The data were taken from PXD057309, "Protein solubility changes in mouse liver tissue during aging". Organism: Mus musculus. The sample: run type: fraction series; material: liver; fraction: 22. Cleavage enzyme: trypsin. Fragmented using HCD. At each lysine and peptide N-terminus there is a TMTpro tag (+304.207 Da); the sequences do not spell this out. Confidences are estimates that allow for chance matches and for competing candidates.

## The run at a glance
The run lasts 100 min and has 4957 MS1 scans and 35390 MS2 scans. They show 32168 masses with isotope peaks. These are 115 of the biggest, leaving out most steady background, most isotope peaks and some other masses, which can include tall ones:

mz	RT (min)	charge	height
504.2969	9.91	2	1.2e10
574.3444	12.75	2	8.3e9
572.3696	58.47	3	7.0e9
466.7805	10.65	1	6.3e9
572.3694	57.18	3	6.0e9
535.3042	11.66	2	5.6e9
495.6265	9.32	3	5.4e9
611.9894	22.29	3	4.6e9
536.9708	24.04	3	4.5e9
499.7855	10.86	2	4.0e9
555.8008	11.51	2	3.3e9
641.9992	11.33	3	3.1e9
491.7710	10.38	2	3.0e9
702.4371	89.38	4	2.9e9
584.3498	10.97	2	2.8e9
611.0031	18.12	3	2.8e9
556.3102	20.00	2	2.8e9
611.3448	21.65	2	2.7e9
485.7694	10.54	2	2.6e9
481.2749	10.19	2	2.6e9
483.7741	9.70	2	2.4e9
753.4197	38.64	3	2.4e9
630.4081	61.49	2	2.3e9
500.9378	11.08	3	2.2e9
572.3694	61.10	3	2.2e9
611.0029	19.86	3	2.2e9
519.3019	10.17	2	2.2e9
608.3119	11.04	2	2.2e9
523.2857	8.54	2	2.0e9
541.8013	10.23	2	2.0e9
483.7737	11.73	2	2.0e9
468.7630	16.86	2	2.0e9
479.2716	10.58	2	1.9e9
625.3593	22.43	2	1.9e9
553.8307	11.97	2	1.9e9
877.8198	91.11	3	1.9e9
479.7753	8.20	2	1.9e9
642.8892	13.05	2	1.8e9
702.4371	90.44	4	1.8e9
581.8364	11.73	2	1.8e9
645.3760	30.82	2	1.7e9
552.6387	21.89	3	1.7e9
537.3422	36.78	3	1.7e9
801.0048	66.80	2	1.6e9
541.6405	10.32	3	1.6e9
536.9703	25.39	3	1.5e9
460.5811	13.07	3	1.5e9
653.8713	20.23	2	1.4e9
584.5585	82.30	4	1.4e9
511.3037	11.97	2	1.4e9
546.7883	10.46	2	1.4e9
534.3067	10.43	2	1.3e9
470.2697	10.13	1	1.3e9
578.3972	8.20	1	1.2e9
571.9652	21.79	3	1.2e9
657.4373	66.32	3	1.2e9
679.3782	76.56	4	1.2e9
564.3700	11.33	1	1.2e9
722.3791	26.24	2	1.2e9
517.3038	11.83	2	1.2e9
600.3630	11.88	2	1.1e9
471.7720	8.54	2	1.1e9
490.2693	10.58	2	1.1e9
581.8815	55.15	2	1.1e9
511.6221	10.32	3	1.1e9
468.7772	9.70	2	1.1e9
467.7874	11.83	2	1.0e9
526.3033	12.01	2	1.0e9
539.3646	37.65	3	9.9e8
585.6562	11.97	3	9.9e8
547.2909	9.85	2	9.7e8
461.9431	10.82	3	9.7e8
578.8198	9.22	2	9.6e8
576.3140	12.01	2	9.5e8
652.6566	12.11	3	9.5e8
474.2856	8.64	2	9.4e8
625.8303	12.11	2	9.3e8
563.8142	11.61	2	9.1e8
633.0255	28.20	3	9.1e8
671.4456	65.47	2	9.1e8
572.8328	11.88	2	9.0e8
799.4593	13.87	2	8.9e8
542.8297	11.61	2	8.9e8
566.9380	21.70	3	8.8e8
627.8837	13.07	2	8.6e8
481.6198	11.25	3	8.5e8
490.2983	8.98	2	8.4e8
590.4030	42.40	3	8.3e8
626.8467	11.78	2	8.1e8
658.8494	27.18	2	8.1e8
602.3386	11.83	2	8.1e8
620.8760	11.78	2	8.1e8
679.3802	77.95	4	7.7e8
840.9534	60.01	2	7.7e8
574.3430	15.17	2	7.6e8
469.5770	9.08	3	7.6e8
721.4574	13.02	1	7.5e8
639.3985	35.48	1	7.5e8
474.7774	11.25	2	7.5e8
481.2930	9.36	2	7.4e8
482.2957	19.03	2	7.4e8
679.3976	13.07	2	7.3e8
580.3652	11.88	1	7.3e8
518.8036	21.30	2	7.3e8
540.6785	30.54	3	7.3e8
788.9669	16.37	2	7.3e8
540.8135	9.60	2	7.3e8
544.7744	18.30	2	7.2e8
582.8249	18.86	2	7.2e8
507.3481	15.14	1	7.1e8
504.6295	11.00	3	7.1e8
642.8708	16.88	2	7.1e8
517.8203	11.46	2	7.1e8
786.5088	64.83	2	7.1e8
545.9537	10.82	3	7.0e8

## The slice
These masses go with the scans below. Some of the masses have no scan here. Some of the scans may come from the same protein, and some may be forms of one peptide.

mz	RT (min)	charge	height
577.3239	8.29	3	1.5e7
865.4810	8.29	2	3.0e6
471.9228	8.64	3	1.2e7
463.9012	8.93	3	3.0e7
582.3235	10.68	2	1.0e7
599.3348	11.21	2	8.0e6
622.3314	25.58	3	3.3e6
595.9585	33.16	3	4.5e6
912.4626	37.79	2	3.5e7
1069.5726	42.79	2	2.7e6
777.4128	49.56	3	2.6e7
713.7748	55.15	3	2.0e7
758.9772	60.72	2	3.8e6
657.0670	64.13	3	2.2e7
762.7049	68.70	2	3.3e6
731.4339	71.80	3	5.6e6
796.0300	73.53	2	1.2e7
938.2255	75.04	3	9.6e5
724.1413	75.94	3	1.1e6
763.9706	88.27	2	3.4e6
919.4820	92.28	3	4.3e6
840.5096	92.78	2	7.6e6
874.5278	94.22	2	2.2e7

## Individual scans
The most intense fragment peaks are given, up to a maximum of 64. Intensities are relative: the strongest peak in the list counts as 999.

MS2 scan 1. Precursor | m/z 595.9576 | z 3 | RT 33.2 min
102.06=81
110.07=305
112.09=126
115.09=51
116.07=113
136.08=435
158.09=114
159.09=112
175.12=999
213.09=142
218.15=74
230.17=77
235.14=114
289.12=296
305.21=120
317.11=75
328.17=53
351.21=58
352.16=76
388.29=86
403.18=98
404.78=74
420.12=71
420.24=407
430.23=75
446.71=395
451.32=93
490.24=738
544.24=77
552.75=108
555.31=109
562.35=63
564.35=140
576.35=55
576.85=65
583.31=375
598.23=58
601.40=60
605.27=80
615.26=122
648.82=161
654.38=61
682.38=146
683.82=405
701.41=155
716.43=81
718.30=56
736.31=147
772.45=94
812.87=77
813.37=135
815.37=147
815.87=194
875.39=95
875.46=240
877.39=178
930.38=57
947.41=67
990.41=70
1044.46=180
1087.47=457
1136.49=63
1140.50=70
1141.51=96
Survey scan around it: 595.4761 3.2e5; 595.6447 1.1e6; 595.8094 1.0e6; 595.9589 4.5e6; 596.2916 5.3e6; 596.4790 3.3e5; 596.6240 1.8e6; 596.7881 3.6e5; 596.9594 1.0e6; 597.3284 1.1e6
Plausible peptides: {"DYVPDRMDWER": 0.99}
Annotated peaks: y1 175.12, y3 490.24, y4 605.27, y5 736.31, y6 2+ 446.71, y8 2+ 552.75, y10 2+ 683.82, b1 420.24, b2 583.31, b3 682.38, b8 2+ 648.82, y1-NH3 158.09, y5-H2O 718.30, y6-NH3 875.39, y7-NH3 990.41, y8-NH3 1087.47, y8-NH3 2+ 544.24, a2 555.31, a3 654.38, int(PD) 213.09, int(DRM) 403.18, int(PDRMD) 615.26, Imm-E 102.06, Imm-R-NH3 112.09, Imm-Y 136.08, Imm-W 159.09, cleaved tag 305.21

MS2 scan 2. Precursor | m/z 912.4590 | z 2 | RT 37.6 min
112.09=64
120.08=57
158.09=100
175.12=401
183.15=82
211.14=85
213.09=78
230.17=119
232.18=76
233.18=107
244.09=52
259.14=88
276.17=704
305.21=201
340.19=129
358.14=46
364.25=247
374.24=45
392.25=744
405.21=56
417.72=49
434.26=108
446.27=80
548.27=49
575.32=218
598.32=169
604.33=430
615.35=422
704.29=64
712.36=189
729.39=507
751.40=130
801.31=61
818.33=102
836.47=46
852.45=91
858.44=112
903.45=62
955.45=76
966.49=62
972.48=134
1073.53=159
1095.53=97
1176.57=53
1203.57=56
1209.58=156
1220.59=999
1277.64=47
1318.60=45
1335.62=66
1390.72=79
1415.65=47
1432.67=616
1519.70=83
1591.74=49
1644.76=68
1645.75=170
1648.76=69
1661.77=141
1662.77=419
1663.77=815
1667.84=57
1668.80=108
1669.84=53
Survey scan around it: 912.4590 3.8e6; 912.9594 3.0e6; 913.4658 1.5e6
Plausible peptides: {"SPDFTNENPLETR": 0.99}
Annotated peaks: y1 175.12, y2 276.17, y3 405.21, y5 615.35, y6 729.39, y7 858.44, y8 972.48, y9 1073.53, y10 1220.59, y11 1335.62, y12 1432.67, b1 392.25, b3 604.33, b4 751.40, b5 852.45, b6 966.49, b7 1095.53, b8 1209.58, y1-NH3 158.09, y2-NH3 259.14, y5-NH3 598.32, y6-NH3 712.36, y8-NH3 955.45, y10-NH3 1203.57, y11-NH3 1318.60, y12-NH3 1415.65, a1 364.25, prec-H2O 2+ 903.45, int(PL-CO) 183.15, int(PL) 211.14, int(PD) 213.09, int(NE) 244.09, int(PLE) 340.19, int(NEN) 358.14, int(PDFTNE) 704.29, Imm-R-NH3 112.09, Imm-F 120.08, cleaved tag 305.21

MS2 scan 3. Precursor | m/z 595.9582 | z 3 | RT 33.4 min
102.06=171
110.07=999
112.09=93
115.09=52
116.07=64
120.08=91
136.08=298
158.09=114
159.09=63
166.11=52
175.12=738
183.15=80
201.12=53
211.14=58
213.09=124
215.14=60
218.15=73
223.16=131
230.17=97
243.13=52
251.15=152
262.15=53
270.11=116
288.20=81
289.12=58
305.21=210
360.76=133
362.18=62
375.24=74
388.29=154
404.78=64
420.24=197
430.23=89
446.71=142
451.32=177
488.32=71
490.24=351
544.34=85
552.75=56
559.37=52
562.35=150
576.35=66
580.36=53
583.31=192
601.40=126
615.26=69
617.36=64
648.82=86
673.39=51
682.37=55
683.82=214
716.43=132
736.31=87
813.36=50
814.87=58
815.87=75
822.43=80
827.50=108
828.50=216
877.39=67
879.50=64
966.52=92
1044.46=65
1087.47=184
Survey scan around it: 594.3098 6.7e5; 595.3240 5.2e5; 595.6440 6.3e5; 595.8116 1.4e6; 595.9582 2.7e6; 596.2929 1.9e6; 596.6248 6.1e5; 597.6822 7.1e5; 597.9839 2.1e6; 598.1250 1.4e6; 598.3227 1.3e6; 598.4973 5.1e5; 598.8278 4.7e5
Same precursor as scan 1 and at about the same time. Shared peaks include scan 1's b3, b8 2+, y1, y3, y5, y6 2+, y8 2+ and y10 2+.
Plausible peptides: {"DYVPDRMDWER": 0.99}
Annotated peaks: y1 175.12, y3 490.24, y5 736.31, y6 2+ 446.71, y8 2+ 552.75, y10 2+ 683.82, b1 420.24, b2 583.31, b3 682.37, b8 2+ 648.82, y1-NH3 158.09, y8-NH3 1087.47, int(PDRMD) 615.26, Imm-E 102.06, Imm-R-NH3 112.09, Imm-Y 136.08, Imm-W 159.09, cleaved tag 305.21

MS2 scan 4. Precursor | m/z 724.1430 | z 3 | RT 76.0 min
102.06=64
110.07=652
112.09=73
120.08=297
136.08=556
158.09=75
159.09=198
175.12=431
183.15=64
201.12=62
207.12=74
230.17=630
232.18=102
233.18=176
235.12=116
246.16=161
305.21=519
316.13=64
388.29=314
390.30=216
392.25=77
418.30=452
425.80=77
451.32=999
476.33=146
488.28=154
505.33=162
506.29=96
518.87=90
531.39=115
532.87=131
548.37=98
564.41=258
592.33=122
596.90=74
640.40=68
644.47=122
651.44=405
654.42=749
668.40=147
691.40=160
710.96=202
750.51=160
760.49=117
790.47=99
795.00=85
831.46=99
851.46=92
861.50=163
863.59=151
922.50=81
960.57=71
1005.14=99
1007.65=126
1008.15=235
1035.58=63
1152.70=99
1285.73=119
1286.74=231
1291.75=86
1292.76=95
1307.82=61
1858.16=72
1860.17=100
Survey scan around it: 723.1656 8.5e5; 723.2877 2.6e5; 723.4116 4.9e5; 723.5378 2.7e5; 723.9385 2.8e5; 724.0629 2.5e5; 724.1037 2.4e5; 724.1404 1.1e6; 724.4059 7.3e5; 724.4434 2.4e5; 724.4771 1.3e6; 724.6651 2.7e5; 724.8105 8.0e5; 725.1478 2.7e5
Plausible peptides: {"IKTIQDLVSLK": 0.99}
Annotated peaks: y1 451.32, y2 564.41, y3 651.44, y4 750.51, y5 863.59, b1 418.30, b2 2+ 425.80, b3 2+ 476.33, b4 2+ 532.87, b5 2+ 596.90, b6 1307.82, b6 2+ 654.42, b7 2+ 710.96, b8 2+ 760.49, b9-H2O 2+ 795.00, a1 390.30, cleaved tag 305.21

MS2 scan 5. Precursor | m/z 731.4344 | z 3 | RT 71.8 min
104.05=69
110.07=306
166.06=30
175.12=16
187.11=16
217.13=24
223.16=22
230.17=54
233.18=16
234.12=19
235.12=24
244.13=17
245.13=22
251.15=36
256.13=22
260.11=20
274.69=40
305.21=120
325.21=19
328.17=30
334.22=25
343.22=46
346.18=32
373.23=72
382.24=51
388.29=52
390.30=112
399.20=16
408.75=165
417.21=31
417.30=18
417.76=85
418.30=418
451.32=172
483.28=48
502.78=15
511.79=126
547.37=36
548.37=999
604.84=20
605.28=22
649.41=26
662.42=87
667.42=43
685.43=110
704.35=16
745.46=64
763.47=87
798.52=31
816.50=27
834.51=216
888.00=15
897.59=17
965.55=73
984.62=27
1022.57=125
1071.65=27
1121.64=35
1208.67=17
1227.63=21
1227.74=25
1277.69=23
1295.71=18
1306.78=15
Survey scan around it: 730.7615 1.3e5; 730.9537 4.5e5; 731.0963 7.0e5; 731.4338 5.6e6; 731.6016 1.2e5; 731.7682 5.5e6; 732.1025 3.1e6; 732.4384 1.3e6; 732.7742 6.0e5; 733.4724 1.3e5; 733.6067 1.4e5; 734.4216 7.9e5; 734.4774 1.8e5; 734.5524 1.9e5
Plausible peptides: {"LPFTAMGVSSVIHPK": 0.99}
Annotated peaks: y1 451.32, y2 548.37, y2 2+ 274.69, y3 685.43, y3 2+ 343.22, y4 798.52, y5 897.59, y6 984.62, y7 1071.65, y9 1227.74, y14 2+ 888.00, b1 418.30, b3 662.42, b4 763.47, b5 834.51, b6 965.55, b7 1022.57, b8 1121.64, b9 1208.67, b10 1295.71, y3-H2O 667.42, b4-H2O 745.46, b5-H2O 816.50, b10-H2O 1277.69, a1 390.30, int(VS) 187.11, int(PF-CO) 217.13, int(IH-CO) 223.16, int(HP) 235.12, int(GVS) 244.13, int(PF) 245.13, int(IH) 251.15, int(AMG) 260.11, int(PFT-H2O) 328.17, int(PFT) 346.18, int(PFTA) 417.21, int(PFTAMG) 605.28, Imm-M 104.05, Imm-H 110.07, cleaved tag 305.21

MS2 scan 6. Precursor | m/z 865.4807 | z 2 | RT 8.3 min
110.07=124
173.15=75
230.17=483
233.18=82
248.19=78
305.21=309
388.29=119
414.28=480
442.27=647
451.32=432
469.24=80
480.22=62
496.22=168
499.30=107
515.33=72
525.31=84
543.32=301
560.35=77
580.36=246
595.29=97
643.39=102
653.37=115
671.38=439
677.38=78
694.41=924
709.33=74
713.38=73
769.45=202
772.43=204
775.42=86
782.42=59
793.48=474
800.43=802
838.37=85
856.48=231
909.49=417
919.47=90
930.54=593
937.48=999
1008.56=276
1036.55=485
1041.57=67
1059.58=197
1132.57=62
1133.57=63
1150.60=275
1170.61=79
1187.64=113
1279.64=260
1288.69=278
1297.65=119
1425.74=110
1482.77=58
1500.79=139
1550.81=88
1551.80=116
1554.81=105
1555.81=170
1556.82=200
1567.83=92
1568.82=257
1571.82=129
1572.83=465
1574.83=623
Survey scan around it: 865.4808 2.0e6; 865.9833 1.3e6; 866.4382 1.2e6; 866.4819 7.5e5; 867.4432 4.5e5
Plausible peptides: {"HTQEHVNEK": 0.99}
Annotated peaks: y1 451.32, y2 580.36, y3 694.41, y4 793.48, y5 930.54, y6 1059.58, y7 1187.64, y8 1288.69, b1 442.27, b2 543.32, b3 671.38, b4 800.43, b5 937.48, b5 2+ 469.24, b6 1036.55, b7 1150.60, b8 1279.64, y3-NH3 677.38, y6-H2O 1041.57, y7-NH3 1170.61, b2-H2O 525.31, b3-H2O 653.37, b4-H2O 782.42, b5-H2O 919.47, b7-NH3 1133.57, a1 414.28, a2 515.33, a3 643.39, a4 772.43, a5 909.49, a6 1008.56, prec-H2O 2+ 856.48, int(EHVN) 480.22, int(TQEH) 496.22, Imm-H 110.07, cleaved tag 305.21

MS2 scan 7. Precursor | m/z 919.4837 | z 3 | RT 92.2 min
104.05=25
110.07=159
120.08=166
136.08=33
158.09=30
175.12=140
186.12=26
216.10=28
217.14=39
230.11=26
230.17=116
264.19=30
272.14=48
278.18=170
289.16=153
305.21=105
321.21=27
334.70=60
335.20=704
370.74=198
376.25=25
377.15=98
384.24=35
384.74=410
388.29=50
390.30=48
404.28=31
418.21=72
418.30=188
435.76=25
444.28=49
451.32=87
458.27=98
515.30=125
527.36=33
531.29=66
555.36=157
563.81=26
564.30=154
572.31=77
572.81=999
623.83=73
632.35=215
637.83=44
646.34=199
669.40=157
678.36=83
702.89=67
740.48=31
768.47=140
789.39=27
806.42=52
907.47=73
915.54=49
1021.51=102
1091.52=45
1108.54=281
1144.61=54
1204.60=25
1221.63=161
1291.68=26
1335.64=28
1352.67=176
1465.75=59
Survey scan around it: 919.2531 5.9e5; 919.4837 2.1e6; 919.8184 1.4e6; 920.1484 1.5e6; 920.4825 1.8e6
Plausible peptides: {"LHNVFNDFLMLSNTQFIENR": 0.99}
Annotated peaks: y1 175.12, y2 289.16, y3 418.21, y4 531.29, y5 678.36, y6 806.42, y7 907.47, y8 1021.51, y9 1108.54, y10 1221.63, y11 1352.67, y12 1465.75, b1 418.30, b2 555.36, b2 2+ 278.18, b3 669.40, b3 2+ 335.20, b4 768.47, b4 2+ 384.74, b5 915.54, b5 2+ 458.27, b6 2+ 515.30, b7 1144.61, b7 2+ 572.81, b8 1291.68, b8 2+ 646.34, b9 2+ 702.89, y1-NH3 158.09, y2-NH3 272.14, y6-NH3 789.39, y9-NH3 1091.52, y10-NH3 1204.60, y11-NH3 1335.64, b7-H2O 2+ 563.81, b7-NH3 2+ 564.30, b8-NH3 2+ 637.83, a1 390.30, a2 527.36, a4 740.48, int(NT) 216.10, int(TQ) 230.11, int(FND) 377.15, Imm-M 104.05, Imm-H 110.07, Imm-F 120.08, cleaved tag 305.21

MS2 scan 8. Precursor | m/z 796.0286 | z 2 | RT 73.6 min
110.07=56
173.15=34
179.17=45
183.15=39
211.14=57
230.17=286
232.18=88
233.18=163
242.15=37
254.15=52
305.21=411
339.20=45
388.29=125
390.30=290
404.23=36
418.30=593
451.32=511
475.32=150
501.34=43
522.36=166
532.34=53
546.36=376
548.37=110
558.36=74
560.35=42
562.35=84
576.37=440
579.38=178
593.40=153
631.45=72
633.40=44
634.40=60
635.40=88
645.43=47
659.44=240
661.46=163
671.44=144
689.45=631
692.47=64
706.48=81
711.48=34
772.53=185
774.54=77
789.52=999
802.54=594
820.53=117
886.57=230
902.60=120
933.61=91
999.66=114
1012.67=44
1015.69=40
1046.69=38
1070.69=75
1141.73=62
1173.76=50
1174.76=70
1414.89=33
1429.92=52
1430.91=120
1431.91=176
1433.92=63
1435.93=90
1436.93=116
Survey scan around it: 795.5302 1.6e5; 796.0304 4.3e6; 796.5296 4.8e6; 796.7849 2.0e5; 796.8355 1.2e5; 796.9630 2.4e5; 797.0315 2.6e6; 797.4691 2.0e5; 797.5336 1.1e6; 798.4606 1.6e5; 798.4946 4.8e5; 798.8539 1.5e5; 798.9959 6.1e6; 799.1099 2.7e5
Plausible peptides: {"LGTLLPLQK": 0.99}
Annotated peaks: y1 451.32, y2 579.38, y3 692.47, y4 789.52, y5 902.60, y6 1015.69, y8 1173.76, b1 418.30, b2 475.32, b3 576.37, b4 689.45, b5 802.54, b7 1012.67, y2-NH3 562.35, b3-H2O 558.36, b4-H2O 671.44, a1 390.30, a3 548.37, a4 661.46, a5 774.54, int(LP-CO) 183.15, int(LP) 211.14, int(LQ) 242.15, int(PLQ) 339.20, cleaved tag 305.21
Probably mixed in: LQILNLAAK (2+, m/z 796.53): y2 522.36, b2 546.36, y3 593.40, b3 659.44, y4 706.48, b4 772.53, y5 820.53, b5 886.57, y6 933.61, b6 999.66, y7 1046.69, b7 1070.69, b8 1141.73, y8 1174.76

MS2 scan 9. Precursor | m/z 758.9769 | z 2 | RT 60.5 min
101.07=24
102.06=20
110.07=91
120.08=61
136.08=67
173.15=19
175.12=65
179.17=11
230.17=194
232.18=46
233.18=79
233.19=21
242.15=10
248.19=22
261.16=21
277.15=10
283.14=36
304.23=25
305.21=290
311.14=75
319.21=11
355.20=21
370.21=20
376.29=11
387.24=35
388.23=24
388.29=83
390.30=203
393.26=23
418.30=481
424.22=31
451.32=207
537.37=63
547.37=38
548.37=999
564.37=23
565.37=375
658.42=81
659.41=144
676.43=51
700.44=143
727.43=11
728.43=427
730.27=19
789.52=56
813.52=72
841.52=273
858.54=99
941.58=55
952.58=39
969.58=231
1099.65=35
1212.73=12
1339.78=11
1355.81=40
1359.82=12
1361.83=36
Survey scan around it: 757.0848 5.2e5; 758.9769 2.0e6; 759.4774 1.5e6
Plausible peptides: {"LFYLQPK": 0.99}
Annotated peaks: y1 451.32, y2 548.37, y3 676.43, y4 789.52, y5 952.58, y6 1099.65, b1 418.30, b2 565.37, b3 728.43, b4 841.52, b5 969.58, y3-H2O 658.42, y3-NH3 659.41, a1 390.30, a2 537.37, a3 700.44, a4 813.52, a5 941.58, int(LQ) 242.15, int(YL) 277.15, int(FY-CO) 283.14, int(FY) 311.14, int(FYL) 424.22, Imm-Q 101.07, Imm-F 120.08, Imm-Y 136.08, cleaved tag 305.21

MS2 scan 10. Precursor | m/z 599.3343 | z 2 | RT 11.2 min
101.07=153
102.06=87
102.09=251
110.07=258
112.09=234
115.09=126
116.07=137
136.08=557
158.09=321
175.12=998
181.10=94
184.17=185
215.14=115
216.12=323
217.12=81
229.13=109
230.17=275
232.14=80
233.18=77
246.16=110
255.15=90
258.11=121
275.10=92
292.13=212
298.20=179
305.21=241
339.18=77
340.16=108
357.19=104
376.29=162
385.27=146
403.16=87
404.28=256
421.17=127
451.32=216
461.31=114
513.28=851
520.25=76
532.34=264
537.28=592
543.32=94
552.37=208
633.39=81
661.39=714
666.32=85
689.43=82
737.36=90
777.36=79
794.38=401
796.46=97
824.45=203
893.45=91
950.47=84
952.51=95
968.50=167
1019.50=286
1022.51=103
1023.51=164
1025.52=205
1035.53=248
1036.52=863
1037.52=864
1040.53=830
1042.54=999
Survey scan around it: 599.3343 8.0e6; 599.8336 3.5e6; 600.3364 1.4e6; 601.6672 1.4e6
Plausible peptides: {"VGAEYQAR": 0.99}
Annotated peaks: y1 175.12, y2 246.16, y4 537.28, y5 666.32, y6 737.36, y7 794.38, b1 404.28, b2 461.31, b3 532.34, b4 661.39, b5 824.45, b6 952.51, y1-NH3 158.09, y2-NH3 229.13, y3-NH3 357.19, y4-NH3 520.25, y7-NH3 777.36, a1 376.29, a4 633.39, a5 796.46, int(GAE) 258.11, int(EYQ-H2O) 403.16, int(EYQ) 421.17, Imm-Q 101.07, Imm-E 102.06, Imm-R-NH3 112.09, Imm-Y 136.08, cleaved tag 305.21

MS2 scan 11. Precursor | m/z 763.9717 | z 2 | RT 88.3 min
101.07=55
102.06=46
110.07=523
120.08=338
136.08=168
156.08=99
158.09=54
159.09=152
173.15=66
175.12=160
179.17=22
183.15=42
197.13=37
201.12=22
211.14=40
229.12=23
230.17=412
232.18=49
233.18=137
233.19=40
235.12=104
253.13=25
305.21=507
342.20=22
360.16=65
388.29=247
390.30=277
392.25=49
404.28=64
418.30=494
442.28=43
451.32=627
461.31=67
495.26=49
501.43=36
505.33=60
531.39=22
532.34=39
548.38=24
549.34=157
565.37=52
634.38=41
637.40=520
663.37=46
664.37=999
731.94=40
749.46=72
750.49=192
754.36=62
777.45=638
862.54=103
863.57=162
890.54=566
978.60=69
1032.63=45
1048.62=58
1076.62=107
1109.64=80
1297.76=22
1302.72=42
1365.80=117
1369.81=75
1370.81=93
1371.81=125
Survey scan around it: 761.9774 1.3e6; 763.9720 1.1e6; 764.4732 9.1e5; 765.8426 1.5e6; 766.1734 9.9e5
Plausible peptides: {"LMDLLWK": 0.99}
Annotated peaks: y1 451.32, y2 637.40, y3 750.49, y4 863.57, y5 978.60, y6 1109.64, b1 418.30, b2 549.34, b3 664.37, b4 777.45, b5 890.54, b6 1076.62, a1 390.30, a4 749.46, a5 862.54, a6 1048.62, int(DL-CO) 201.12, int(DL) 229.12, int(DLL) 342.20, int(MDL) 360.16, Imm-W 159.09, cleaved tag 305.21

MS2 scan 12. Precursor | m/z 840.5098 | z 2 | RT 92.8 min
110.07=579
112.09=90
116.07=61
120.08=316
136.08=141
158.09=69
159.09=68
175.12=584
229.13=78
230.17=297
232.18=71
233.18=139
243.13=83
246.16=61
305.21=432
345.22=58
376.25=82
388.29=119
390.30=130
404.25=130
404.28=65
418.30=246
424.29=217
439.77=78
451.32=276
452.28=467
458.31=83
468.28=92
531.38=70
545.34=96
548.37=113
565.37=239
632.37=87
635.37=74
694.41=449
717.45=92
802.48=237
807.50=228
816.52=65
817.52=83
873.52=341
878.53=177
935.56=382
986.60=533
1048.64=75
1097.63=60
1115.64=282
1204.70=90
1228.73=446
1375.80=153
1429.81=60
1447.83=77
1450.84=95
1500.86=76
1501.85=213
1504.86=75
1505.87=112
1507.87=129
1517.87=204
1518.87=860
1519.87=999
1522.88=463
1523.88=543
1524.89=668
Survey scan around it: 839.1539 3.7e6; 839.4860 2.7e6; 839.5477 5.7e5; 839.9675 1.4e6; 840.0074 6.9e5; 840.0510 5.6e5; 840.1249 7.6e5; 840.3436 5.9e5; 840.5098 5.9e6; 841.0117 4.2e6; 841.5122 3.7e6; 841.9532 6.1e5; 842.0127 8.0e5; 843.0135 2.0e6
Plausible peptides: {"FLELAGLSSLVAR": 0.99}
Annotated peaks: y1 175.12, y2 246.16, y3 345.22, y4 458.31, y5 545.34, y6 632.37, y8 802.48, y9 873.52, y10 986.60, y11 1115.64, y12 1228.73, b1 452.28, b2 565.37, b3 694.41, b4 807.50, b5 878.53, b6 935.56, b7 1048.64, y1-NH3 158.09, y2-NH3 229.13, y11-H2O 1097.63, b9-H2O 1204.70, a1 424.29, int(LE) 243.13, Imm-R-NH3 112.09, Imm-F 120.08, cleaved tag 305.21

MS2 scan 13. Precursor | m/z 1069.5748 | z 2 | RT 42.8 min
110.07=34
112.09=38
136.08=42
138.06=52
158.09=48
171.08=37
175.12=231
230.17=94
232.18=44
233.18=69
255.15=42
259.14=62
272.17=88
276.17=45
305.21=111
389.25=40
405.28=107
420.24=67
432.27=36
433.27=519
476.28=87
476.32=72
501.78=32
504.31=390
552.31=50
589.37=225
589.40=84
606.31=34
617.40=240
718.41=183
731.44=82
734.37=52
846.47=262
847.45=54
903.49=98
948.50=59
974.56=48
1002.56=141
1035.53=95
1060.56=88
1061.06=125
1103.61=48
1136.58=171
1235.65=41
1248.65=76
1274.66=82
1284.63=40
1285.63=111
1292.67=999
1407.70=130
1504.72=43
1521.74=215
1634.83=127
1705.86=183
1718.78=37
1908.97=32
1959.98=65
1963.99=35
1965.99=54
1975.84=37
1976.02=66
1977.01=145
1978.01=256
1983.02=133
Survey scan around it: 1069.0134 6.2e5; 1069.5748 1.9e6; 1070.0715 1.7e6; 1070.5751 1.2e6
Plausible peptides: {"QAINDGVTSTEELSITR": 0.99}
Annotated peaks: y1 175.12, y2 276.17, y3 389.25, y4 476.28, y5 589.37, y6 718.41, y7 847.45, y8 948.50, y9 1035.53, y10 1136.58, y11 1235.65, y12 1292.67, y13 1407.70, y14 1521.74, y15 1634.83, y16 1705.86, b1 433.27, b2 504.31, b3 617.40, b4 731.44, b5 846.47, b6 903.49, b7 1002.56, b8 1103.61, y1-NH3 158.09, y2-NH3 259.14, y14-NH3 1504.72, b10-NH3 1274.66, a1 405.28, a2 476.32, a3 589.40, a7 974.56, prec-H2O 2+ 1060.56, prec-NH3 2+ 1061.06, Imm-R-NH3 112.09, cleaved tag 305.21

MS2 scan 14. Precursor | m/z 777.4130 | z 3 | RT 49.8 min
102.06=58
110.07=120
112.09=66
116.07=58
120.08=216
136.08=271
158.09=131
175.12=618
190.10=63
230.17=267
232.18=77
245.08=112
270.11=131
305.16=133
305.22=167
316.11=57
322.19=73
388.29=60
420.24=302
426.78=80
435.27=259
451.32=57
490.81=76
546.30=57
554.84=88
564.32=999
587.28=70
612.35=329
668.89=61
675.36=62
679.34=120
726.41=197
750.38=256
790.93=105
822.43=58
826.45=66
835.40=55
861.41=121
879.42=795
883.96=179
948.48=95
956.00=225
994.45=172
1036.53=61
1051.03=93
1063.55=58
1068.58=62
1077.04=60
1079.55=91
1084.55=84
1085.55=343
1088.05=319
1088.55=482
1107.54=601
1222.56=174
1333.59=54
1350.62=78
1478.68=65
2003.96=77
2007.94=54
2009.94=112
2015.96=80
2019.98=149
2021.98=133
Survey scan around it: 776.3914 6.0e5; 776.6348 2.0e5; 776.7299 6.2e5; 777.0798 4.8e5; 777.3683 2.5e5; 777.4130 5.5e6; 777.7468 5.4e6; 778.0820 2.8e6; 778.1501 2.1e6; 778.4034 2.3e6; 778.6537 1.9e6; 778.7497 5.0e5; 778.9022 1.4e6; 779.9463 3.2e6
Plausible peptides: {"DKQQDLDEADELFR": 0.99}
Annotated peaks: y1 175.12, y2 322.19, y3 435.27, y4 564.32, y5 679.34, y6 750.38, y7 879.42, y8 994.45, y9 1107.54, y10 1222.56, y11 1350.62, y12 1478.68, y13 2+ 956.00, b1 420.24, b2 2+ 426.78, b3 2+ 490.81, b4 2+ 554.84, b5 2+ 612.35, b6 2+ 668.89, b7 2+ 726.41, b8 2+ 790.93, b9 2+ 826.45, b10 2+ 883.96, b11 2+ 948.48, y1-NH3 158.09, y2-NH3 305.16, y4-H2O 546.30, y7-H2O 861.41, y11-NH3 1333.59, int(DE) 245.08, int(DEA) 316.11, Imm-E 102.06, Imm-R-NH3 112.09, Imm-F 120.08, cleaved tag 305.22

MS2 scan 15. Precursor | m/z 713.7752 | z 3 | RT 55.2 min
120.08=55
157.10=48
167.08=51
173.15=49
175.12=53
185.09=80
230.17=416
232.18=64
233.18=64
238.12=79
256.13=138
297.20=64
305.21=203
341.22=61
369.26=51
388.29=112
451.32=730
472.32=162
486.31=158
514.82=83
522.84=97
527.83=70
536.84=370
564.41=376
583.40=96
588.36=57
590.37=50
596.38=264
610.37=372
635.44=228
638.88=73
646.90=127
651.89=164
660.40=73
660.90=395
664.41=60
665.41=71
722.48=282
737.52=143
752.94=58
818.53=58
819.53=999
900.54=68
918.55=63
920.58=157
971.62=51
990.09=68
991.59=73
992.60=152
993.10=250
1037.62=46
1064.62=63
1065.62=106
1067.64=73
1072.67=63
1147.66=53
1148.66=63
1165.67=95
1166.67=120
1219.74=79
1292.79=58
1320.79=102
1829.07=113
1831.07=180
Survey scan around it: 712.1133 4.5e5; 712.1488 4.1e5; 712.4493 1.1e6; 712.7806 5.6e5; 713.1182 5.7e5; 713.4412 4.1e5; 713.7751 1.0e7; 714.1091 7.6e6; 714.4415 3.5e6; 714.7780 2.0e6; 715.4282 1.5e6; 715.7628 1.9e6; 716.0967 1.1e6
Plausible peptides: {"KSFTFTPSALK": 0.99}
Annotated peaks: y1 451.32, y2 564.41, y3 635.44, y4 722.48, y5 819.53, y6 920.58, y7 1067.64, b1 737.52, b1 2+ 369.26, b3 971.62, b3 2+ 486.31, b4 1072.67, b4 2+ 536.84, b5 1219.74, b5 2+ 610.37, b6 1320.79, b6 2+ 660.90, b8 2+ 752.94, b4-H2O 2+ 527.83, b6-H2O 2+ 651.89, a6 1292.79, int(PS-CO) 157.10, int(PS-H2O) 167.08, int(PS) 185.09, int(PSA-H2O) 238.12, int(PSA) 256.13, Imm-F 120.08, cleaved tag 305.21

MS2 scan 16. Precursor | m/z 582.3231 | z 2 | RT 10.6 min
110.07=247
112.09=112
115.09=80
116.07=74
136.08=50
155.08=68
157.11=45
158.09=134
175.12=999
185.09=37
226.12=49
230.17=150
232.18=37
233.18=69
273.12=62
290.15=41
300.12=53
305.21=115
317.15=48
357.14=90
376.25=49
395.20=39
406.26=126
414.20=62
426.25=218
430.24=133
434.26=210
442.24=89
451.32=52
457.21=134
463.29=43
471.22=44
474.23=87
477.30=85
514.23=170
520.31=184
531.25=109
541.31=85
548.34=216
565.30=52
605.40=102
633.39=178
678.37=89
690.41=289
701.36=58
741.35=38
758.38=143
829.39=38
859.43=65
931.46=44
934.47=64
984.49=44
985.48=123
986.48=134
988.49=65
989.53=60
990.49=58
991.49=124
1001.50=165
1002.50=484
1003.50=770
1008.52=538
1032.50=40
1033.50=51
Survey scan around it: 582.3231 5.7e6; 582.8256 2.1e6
Plausible peptides: {"TGGLGPSDR": 0.99}
Annotated peaks: y1 175.12, y2 290.15, y4 474.23, y5 531.25, y7 701.36, y8 758.38, b1 406.26, b2 463.29, b3 520.31, b4 633.39, b5 690.41, b8 989.53, y1-H2O 157.11, y1-NH3 158.09, y2-NH3 273.12, y4-NH3 457.21, y5-NH3 514.23, y8-NH3 741.35, a4 605.40, int(PSD) 300.12, int(GPSD) 357.14, Imm-R-NH3 112.09, cleaved tag 305.21

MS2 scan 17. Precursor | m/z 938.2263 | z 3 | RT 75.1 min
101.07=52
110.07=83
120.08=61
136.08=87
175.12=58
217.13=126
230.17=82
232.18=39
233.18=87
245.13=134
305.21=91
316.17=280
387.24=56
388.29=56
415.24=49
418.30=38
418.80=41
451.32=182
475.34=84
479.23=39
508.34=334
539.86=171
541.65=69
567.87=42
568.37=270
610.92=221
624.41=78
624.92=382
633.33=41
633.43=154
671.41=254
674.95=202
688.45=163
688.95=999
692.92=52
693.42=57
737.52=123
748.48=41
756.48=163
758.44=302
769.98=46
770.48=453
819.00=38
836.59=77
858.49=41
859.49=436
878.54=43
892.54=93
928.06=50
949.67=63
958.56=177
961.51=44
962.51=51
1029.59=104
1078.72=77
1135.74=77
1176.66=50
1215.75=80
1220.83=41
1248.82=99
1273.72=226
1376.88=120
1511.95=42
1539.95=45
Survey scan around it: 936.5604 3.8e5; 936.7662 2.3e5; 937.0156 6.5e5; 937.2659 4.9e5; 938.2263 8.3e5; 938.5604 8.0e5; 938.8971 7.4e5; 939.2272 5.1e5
Plausible peptides: {"KVLEGLQYPFAVTSYGK": 0.99}
Annotated peaks: y1 451.32, y2 508.34, y3 671.41, y4 758.44, y5 859.49, y6 958.56, y7 1029.59, y8 1176.66, y9 1273.72, b1 737.52, b2 836.59, b2 2+ 418.80, b3 949.67, b3 2+ 475.34, b4 1078.72, b4 2+ 539.86, b5 1135.74, b5 2+ 568.37, b6 1248.82, b6 2+ 624.92, b7 1376.88, b7 2+ 688.95, b8 1539.95, b8 2+ 770.48, b9 2+ 819.00, b10 2+ 892.54, b11 2+ 928.06, a6 1220.83, a8 1511.95, int(PF-CO) 217.13, int(PF) 245.13, int(PFA) 316.17, int(PFAV) 415.24, int(YPFA) 479.23, Imm-Q 101.07, Imm-F 120.08, Imm-Y 136.08, cleaved tag 305.21

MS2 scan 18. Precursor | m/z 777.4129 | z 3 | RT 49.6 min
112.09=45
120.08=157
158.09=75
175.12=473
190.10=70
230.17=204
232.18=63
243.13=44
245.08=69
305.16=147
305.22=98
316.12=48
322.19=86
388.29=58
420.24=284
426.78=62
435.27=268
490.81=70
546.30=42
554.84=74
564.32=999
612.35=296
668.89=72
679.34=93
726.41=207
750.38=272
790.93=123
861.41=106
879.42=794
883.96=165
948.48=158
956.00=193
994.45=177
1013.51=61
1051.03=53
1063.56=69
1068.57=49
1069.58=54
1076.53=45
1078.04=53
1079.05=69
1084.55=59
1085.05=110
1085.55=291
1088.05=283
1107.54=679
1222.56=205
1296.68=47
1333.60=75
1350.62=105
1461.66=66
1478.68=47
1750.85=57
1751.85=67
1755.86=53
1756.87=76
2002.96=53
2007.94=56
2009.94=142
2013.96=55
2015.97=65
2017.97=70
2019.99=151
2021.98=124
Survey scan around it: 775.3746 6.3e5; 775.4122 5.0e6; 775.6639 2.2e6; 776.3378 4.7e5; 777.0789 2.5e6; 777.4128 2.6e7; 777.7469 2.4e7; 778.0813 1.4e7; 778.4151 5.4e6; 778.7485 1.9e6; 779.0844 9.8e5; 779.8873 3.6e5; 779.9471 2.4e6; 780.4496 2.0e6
Same precursor as scan 14 and at about the same time. Recurring here: scan 14's y6, y7, y8, y9, y10, y11, y12 and y13 2+.
Plausible peptides: {"DKQQDLDEADELFR": 0.99}
Annotated peaks: y1 175.12, y2 322.19, y3 435.27, y4 564.32, y5 679.34, y6 750.38, y7 879.42, y8 994.45, y9 1107.54, y10 1222.56, y11 1350.62, y12 1478.68, y13 2+ 956.00, b1 420.24, b2 2+ 426.78, b3 2+ 490.81, b4 2+ 554.84, b5 2+ 612.35, b6 2+ 668.89, b7 2+ 726.41, b8 2+ 790.93, b10 2+ 883.96, b11 2+ 948.48, y1-NH3 158.09, y2-NH3 305.16, y4-H2O 546.30, y7-H2O 861.41, y11-NH3 1333.60, y12-NH3 1461.66, int(EL) 243.13, int(DE) 245.08, int(DEA) 316.12, Imm-R-NH3 112.09, Imm-F 120.08, cleaved tag 305.22

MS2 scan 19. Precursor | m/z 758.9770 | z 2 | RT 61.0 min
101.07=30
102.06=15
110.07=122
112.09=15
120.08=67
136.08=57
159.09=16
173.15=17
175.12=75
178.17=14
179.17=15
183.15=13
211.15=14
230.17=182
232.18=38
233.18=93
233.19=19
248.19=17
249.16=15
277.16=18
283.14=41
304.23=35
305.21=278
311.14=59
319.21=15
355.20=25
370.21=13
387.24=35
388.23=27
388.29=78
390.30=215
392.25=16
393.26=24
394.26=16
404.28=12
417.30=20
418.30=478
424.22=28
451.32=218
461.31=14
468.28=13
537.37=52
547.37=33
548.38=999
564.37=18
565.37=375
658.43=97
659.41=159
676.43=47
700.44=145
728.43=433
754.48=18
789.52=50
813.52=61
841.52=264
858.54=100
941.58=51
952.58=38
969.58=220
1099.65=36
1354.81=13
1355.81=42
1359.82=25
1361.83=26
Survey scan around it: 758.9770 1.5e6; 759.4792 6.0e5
The same precursor as scan 9. The peaks in common include that scan's b4, b5, y1, y2, y3, y4, y5 and y6.
Plausible peptides: {"LFYLQPK": 0.99}
Annotated peaks: y1 451.32, y2 548.38, y3 676.43, y4 789.52, y5 952.58, y6 1099.65, b1 418.30, b2 565.37, b3 728.43, b4 841.52, b5 969.58, y3-H2O 658.43, y3-NH3 659.41, y5-NH3 2+ 468.28, a1 390.30, a2 537.37, a3 700.44, a4 813.52, a5 941.58, int(YL-CO) 249.16, int(YL) 277.16, int(FY-CO) 283.14, int(FY) 311.14, int(FYL) 424.22, Imm-Q 101.07, Imm-F 120.08, Imm-Y 136.08, cleaved tag 305.21

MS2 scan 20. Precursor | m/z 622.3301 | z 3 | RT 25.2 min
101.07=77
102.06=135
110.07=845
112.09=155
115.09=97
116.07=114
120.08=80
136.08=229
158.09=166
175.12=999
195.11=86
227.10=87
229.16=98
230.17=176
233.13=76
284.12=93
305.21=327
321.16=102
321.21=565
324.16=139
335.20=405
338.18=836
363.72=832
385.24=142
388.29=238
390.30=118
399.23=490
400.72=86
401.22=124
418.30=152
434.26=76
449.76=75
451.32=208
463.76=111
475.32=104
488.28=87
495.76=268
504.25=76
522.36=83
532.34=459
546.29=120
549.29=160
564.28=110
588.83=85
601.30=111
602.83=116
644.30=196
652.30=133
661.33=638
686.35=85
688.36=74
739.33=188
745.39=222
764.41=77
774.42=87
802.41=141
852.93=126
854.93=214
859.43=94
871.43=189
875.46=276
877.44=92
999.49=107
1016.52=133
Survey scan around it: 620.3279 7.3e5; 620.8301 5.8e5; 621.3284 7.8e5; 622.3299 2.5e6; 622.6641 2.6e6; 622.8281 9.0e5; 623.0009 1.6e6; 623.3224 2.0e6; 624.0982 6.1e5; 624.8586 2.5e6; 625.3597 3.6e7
Plausible peptides: {"LGERDDTIPPEYR": 0.99}
Annotated peaks: y1 175.12, y2 338.18, y4 564.28, y5 661.33, y6 774.42, y7 875.46, b1 418.30, b2 475.32, b6 2+ 495.76, b7 2+ 546.29, b8 2+ 602.83, b11 2+ 764.41, y1-NH3 158.09, y2-NH3 321.16, y5-NH3 644.30, a1 390.30, int(PPE) 324.16, Imm-E 102.06, Imm-R-NH3 112.09, Imm-Y 136.08, cleaved tag 305.21

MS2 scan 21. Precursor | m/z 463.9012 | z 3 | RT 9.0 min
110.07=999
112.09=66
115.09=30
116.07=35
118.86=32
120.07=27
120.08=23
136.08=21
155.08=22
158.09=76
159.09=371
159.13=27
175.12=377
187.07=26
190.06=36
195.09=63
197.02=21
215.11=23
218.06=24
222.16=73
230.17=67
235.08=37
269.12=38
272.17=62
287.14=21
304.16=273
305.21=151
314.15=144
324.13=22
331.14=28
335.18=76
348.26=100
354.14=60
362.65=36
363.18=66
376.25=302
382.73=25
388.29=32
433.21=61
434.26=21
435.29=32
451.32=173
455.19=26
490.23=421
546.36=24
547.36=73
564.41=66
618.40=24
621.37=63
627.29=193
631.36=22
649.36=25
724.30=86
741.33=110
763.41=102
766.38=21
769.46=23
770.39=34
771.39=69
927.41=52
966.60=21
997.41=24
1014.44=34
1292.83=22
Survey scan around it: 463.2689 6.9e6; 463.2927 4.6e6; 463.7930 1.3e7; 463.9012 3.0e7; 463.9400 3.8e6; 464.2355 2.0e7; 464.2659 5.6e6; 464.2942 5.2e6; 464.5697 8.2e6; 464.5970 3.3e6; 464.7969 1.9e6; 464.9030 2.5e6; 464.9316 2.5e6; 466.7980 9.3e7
Plausible peptides: {"ASWNHGEER": 0.99}
Annotated peaks: y1 175.12, y2 304.16, y3 433.21, y4 490.23, y5 627.29, y5 2+ 314.15, y6 741.33, y7 927.41, y8 1014.44, b1 376.25, b3 649.36, b4 763.41, y1-NH3 158.09, y2-NH3 287.14, y6-NH3 724.30, y6-NH3 2+ 362.65, y8-NH3 997.41, b3-H2O 631.36, a1 348.26, a2 435.29, a3 621.37, int(GE) 187.07, int(HG) 195.09, int(HGE) 324.13, Imm-H 110.07, Imm-R-NH3 112.09, Imm-W 159.09, cleaved tag 305.21

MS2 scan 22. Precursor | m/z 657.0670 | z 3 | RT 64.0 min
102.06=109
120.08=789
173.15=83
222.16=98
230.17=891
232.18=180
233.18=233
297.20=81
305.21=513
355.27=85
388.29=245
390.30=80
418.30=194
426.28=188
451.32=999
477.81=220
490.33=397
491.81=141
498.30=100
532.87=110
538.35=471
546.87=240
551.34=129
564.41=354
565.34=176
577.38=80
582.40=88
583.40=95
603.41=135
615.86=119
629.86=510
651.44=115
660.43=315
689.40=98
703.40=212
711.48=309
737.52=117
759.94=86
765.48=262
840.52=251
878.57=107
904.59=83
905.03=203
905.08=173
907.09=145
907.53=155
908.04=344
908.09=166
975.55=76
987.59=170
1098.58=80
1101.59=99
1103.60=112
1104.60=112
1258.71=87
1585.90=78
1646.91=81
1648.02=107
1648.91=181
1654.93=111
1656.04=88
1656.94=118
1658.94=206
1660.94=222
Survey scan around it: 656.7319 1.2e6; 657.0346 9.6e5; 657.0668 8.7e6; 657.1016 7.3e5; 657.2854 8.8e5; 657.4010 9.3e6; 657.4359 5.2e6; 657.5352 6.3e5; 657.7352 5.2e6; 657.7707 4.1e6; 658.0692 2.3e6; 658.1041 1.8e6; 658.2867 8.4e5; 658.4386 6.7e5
Plausible peptides: {"KNMFEFLK": 0.99}
Annotated peaks: y1 451.32, y2 564.41, y3 711.48, y4 840.52, y5 987.59, b1 737.52, b2 2+ 426.28, b3 2+ 491.81, b4 2+ 565.34, b5 1258.71, b5 2+ 629.86, b6 2+ 703.40, b7 2+ 759.94, Imm-E 102.06, Imm-F 120.08, cleaved tag 305.21

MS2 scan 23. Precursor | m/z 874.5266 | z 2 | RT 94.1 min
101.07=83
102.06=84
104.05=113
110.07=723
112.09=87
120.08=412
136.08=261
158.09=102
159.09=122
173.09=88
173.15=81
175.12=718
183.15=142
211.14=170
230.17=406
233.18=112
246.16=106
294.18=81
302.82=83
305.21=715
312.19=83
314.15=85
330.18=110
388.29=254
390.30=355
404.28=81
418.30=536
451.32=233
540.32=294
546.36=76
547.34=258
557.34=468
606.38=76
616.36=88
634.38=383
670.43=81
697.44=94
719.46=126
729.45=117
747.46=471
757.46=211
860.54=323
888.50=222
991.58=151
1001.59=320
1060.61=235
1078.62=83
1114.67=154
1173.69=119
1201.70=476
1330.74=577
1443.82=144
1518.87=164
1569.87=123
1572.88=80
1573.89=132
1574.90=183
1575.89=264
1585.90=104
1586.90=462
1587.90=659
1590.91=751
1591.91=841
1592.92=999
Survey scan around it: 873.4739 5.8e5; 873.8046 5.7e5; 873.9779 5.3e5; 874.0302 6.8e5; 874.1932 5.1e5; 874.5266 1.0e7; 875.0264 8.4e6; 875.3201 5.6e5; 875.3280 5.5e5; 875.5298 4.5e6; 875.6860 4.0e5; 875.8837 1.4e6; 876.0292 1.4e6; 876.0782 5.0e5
Plausible peptides: {"IESILMSLPLTAR": 0.99}
Annotated peaks: y1 175.12, y2 246.16, y5 557.34, y6 670.43, y7 757.46, y8 888.50, y9 1001.59, y10 1114.67, y11 1201.70, y12 1330.74, b1 418.30, b2 547.34, b3 634.38, b4 747.46, b5 860.54, b6 991.58, b7 1078.62, y1-NH3 158.09, y3-NH3 330.18, y5-NH3 540.32, b3-H2O 616.36, b4-H2O 729.45, b7-H2O 1060.61, b8-H2O 1173.69, a1 390.30, a3 606.38, a4 719.46, int(TA) 173.09, int(LP-CO) 183.15, int(LP) 211.14, int(PLT-H2O) 294.18, int(PLT) 312.19, Imm-E 102.06, Imm-M 104.05, Imm-R-NH3 112.09, cleaved tag 305.21

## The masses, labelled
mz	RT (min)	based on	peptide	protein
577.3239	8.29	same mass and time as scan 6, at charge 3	HTQEHVNEK	Cast
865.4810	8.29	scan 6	HTQEHVNEK	Cast
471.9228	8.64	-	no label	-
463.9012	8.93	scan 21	ASWNHGEER	Ylpm1
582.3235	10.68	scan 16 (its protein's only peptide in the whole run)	TGGLGPSDR	Bcar1 (rests on one peptide)
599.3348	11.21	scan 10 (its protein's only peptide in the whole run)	VGAEYQAR	Rcor3 (rests on one peptide)
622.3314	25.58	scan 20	LGERDDTIPPEYR	Cast
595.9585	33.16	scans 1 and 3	DYVPDRMDWER	Ylpm1
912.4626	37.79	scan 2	SPDFTNENPLETR	Atp1a1
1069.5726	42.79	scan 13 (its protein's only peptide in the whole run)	QAINDGVTSTEELSITR	Prox1 (rests on one peptide)
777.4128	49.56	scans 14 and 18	DKQQDLDEADELFR	Cyp8b1
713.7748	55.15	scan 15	KSFTFTPSALK	Cyp8b1
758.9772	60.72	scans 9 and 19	LFYLQPK	Abcd4
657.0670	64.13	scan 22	KNMFEFLK	Cyp8b1
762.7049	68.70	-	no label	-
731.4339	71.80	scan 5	LPFTAMGVSSVIHPK	Cpox
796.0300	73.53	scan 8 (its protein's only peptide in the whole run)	LGTLLPLQK	Lect2 (rests on one peptide)
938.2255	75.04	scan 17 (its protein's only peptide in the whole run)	KVLEGLQYPFAVTSYGK	Nid1 (rests on one peptide)
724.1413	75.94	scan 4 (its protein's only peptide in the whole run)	IKTIQDLVSLK	Sec63 (rests on one peptide)
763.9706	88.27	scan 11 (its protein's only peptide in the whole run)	LMDLLWK	Pik3cb (rests on one peptide)
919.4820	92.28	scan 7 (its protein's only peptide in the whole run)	LHNVFNDFLMLSNTQFIENR	Washc2 (rests on one peptide)
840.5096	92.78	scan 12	FLELAGLSSLVAR	Abcd4
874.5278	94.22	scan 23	IESILMSLPLTAR	Cpox

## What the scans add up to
- Scans 1, 3 and 21: 2 peptides of YLP motif-containing protein 1 (Ylpm1, D3YWX2). These scans cover residues 1186-1194 and 1383-1393 of its 2139 residues.
- Scans 5 and 23: 2 peptides of Oxygen-dependent coproporphyrinogen-III oxidase, mitochondrial (Cpox, P36552). These scans cover residues 225-239 and 403-415 of its 443 residues.
- Scans 6 and 20: 2 peptides of Calpastatin (Cast, P51125). These scans cover residues 22-30 and 685-697 of its 788 residues.
- Scans 9, 12 and 19: 2 peptides of Lysosomal cobalamin transporter ABCD4 (Abcd4, O89016). These scans cover residues 496-508 and 537-543 of its 606 residues.
- Scans 14, 15, 18 and 22: 3 peptides of 7-alpha-hydroxycholest-4-en-3-one 12-alpha-hydroxylase (Cyp8b1, O88962). These scans cover residues 50-57, 190-203 and 324-334 of its 500 residues.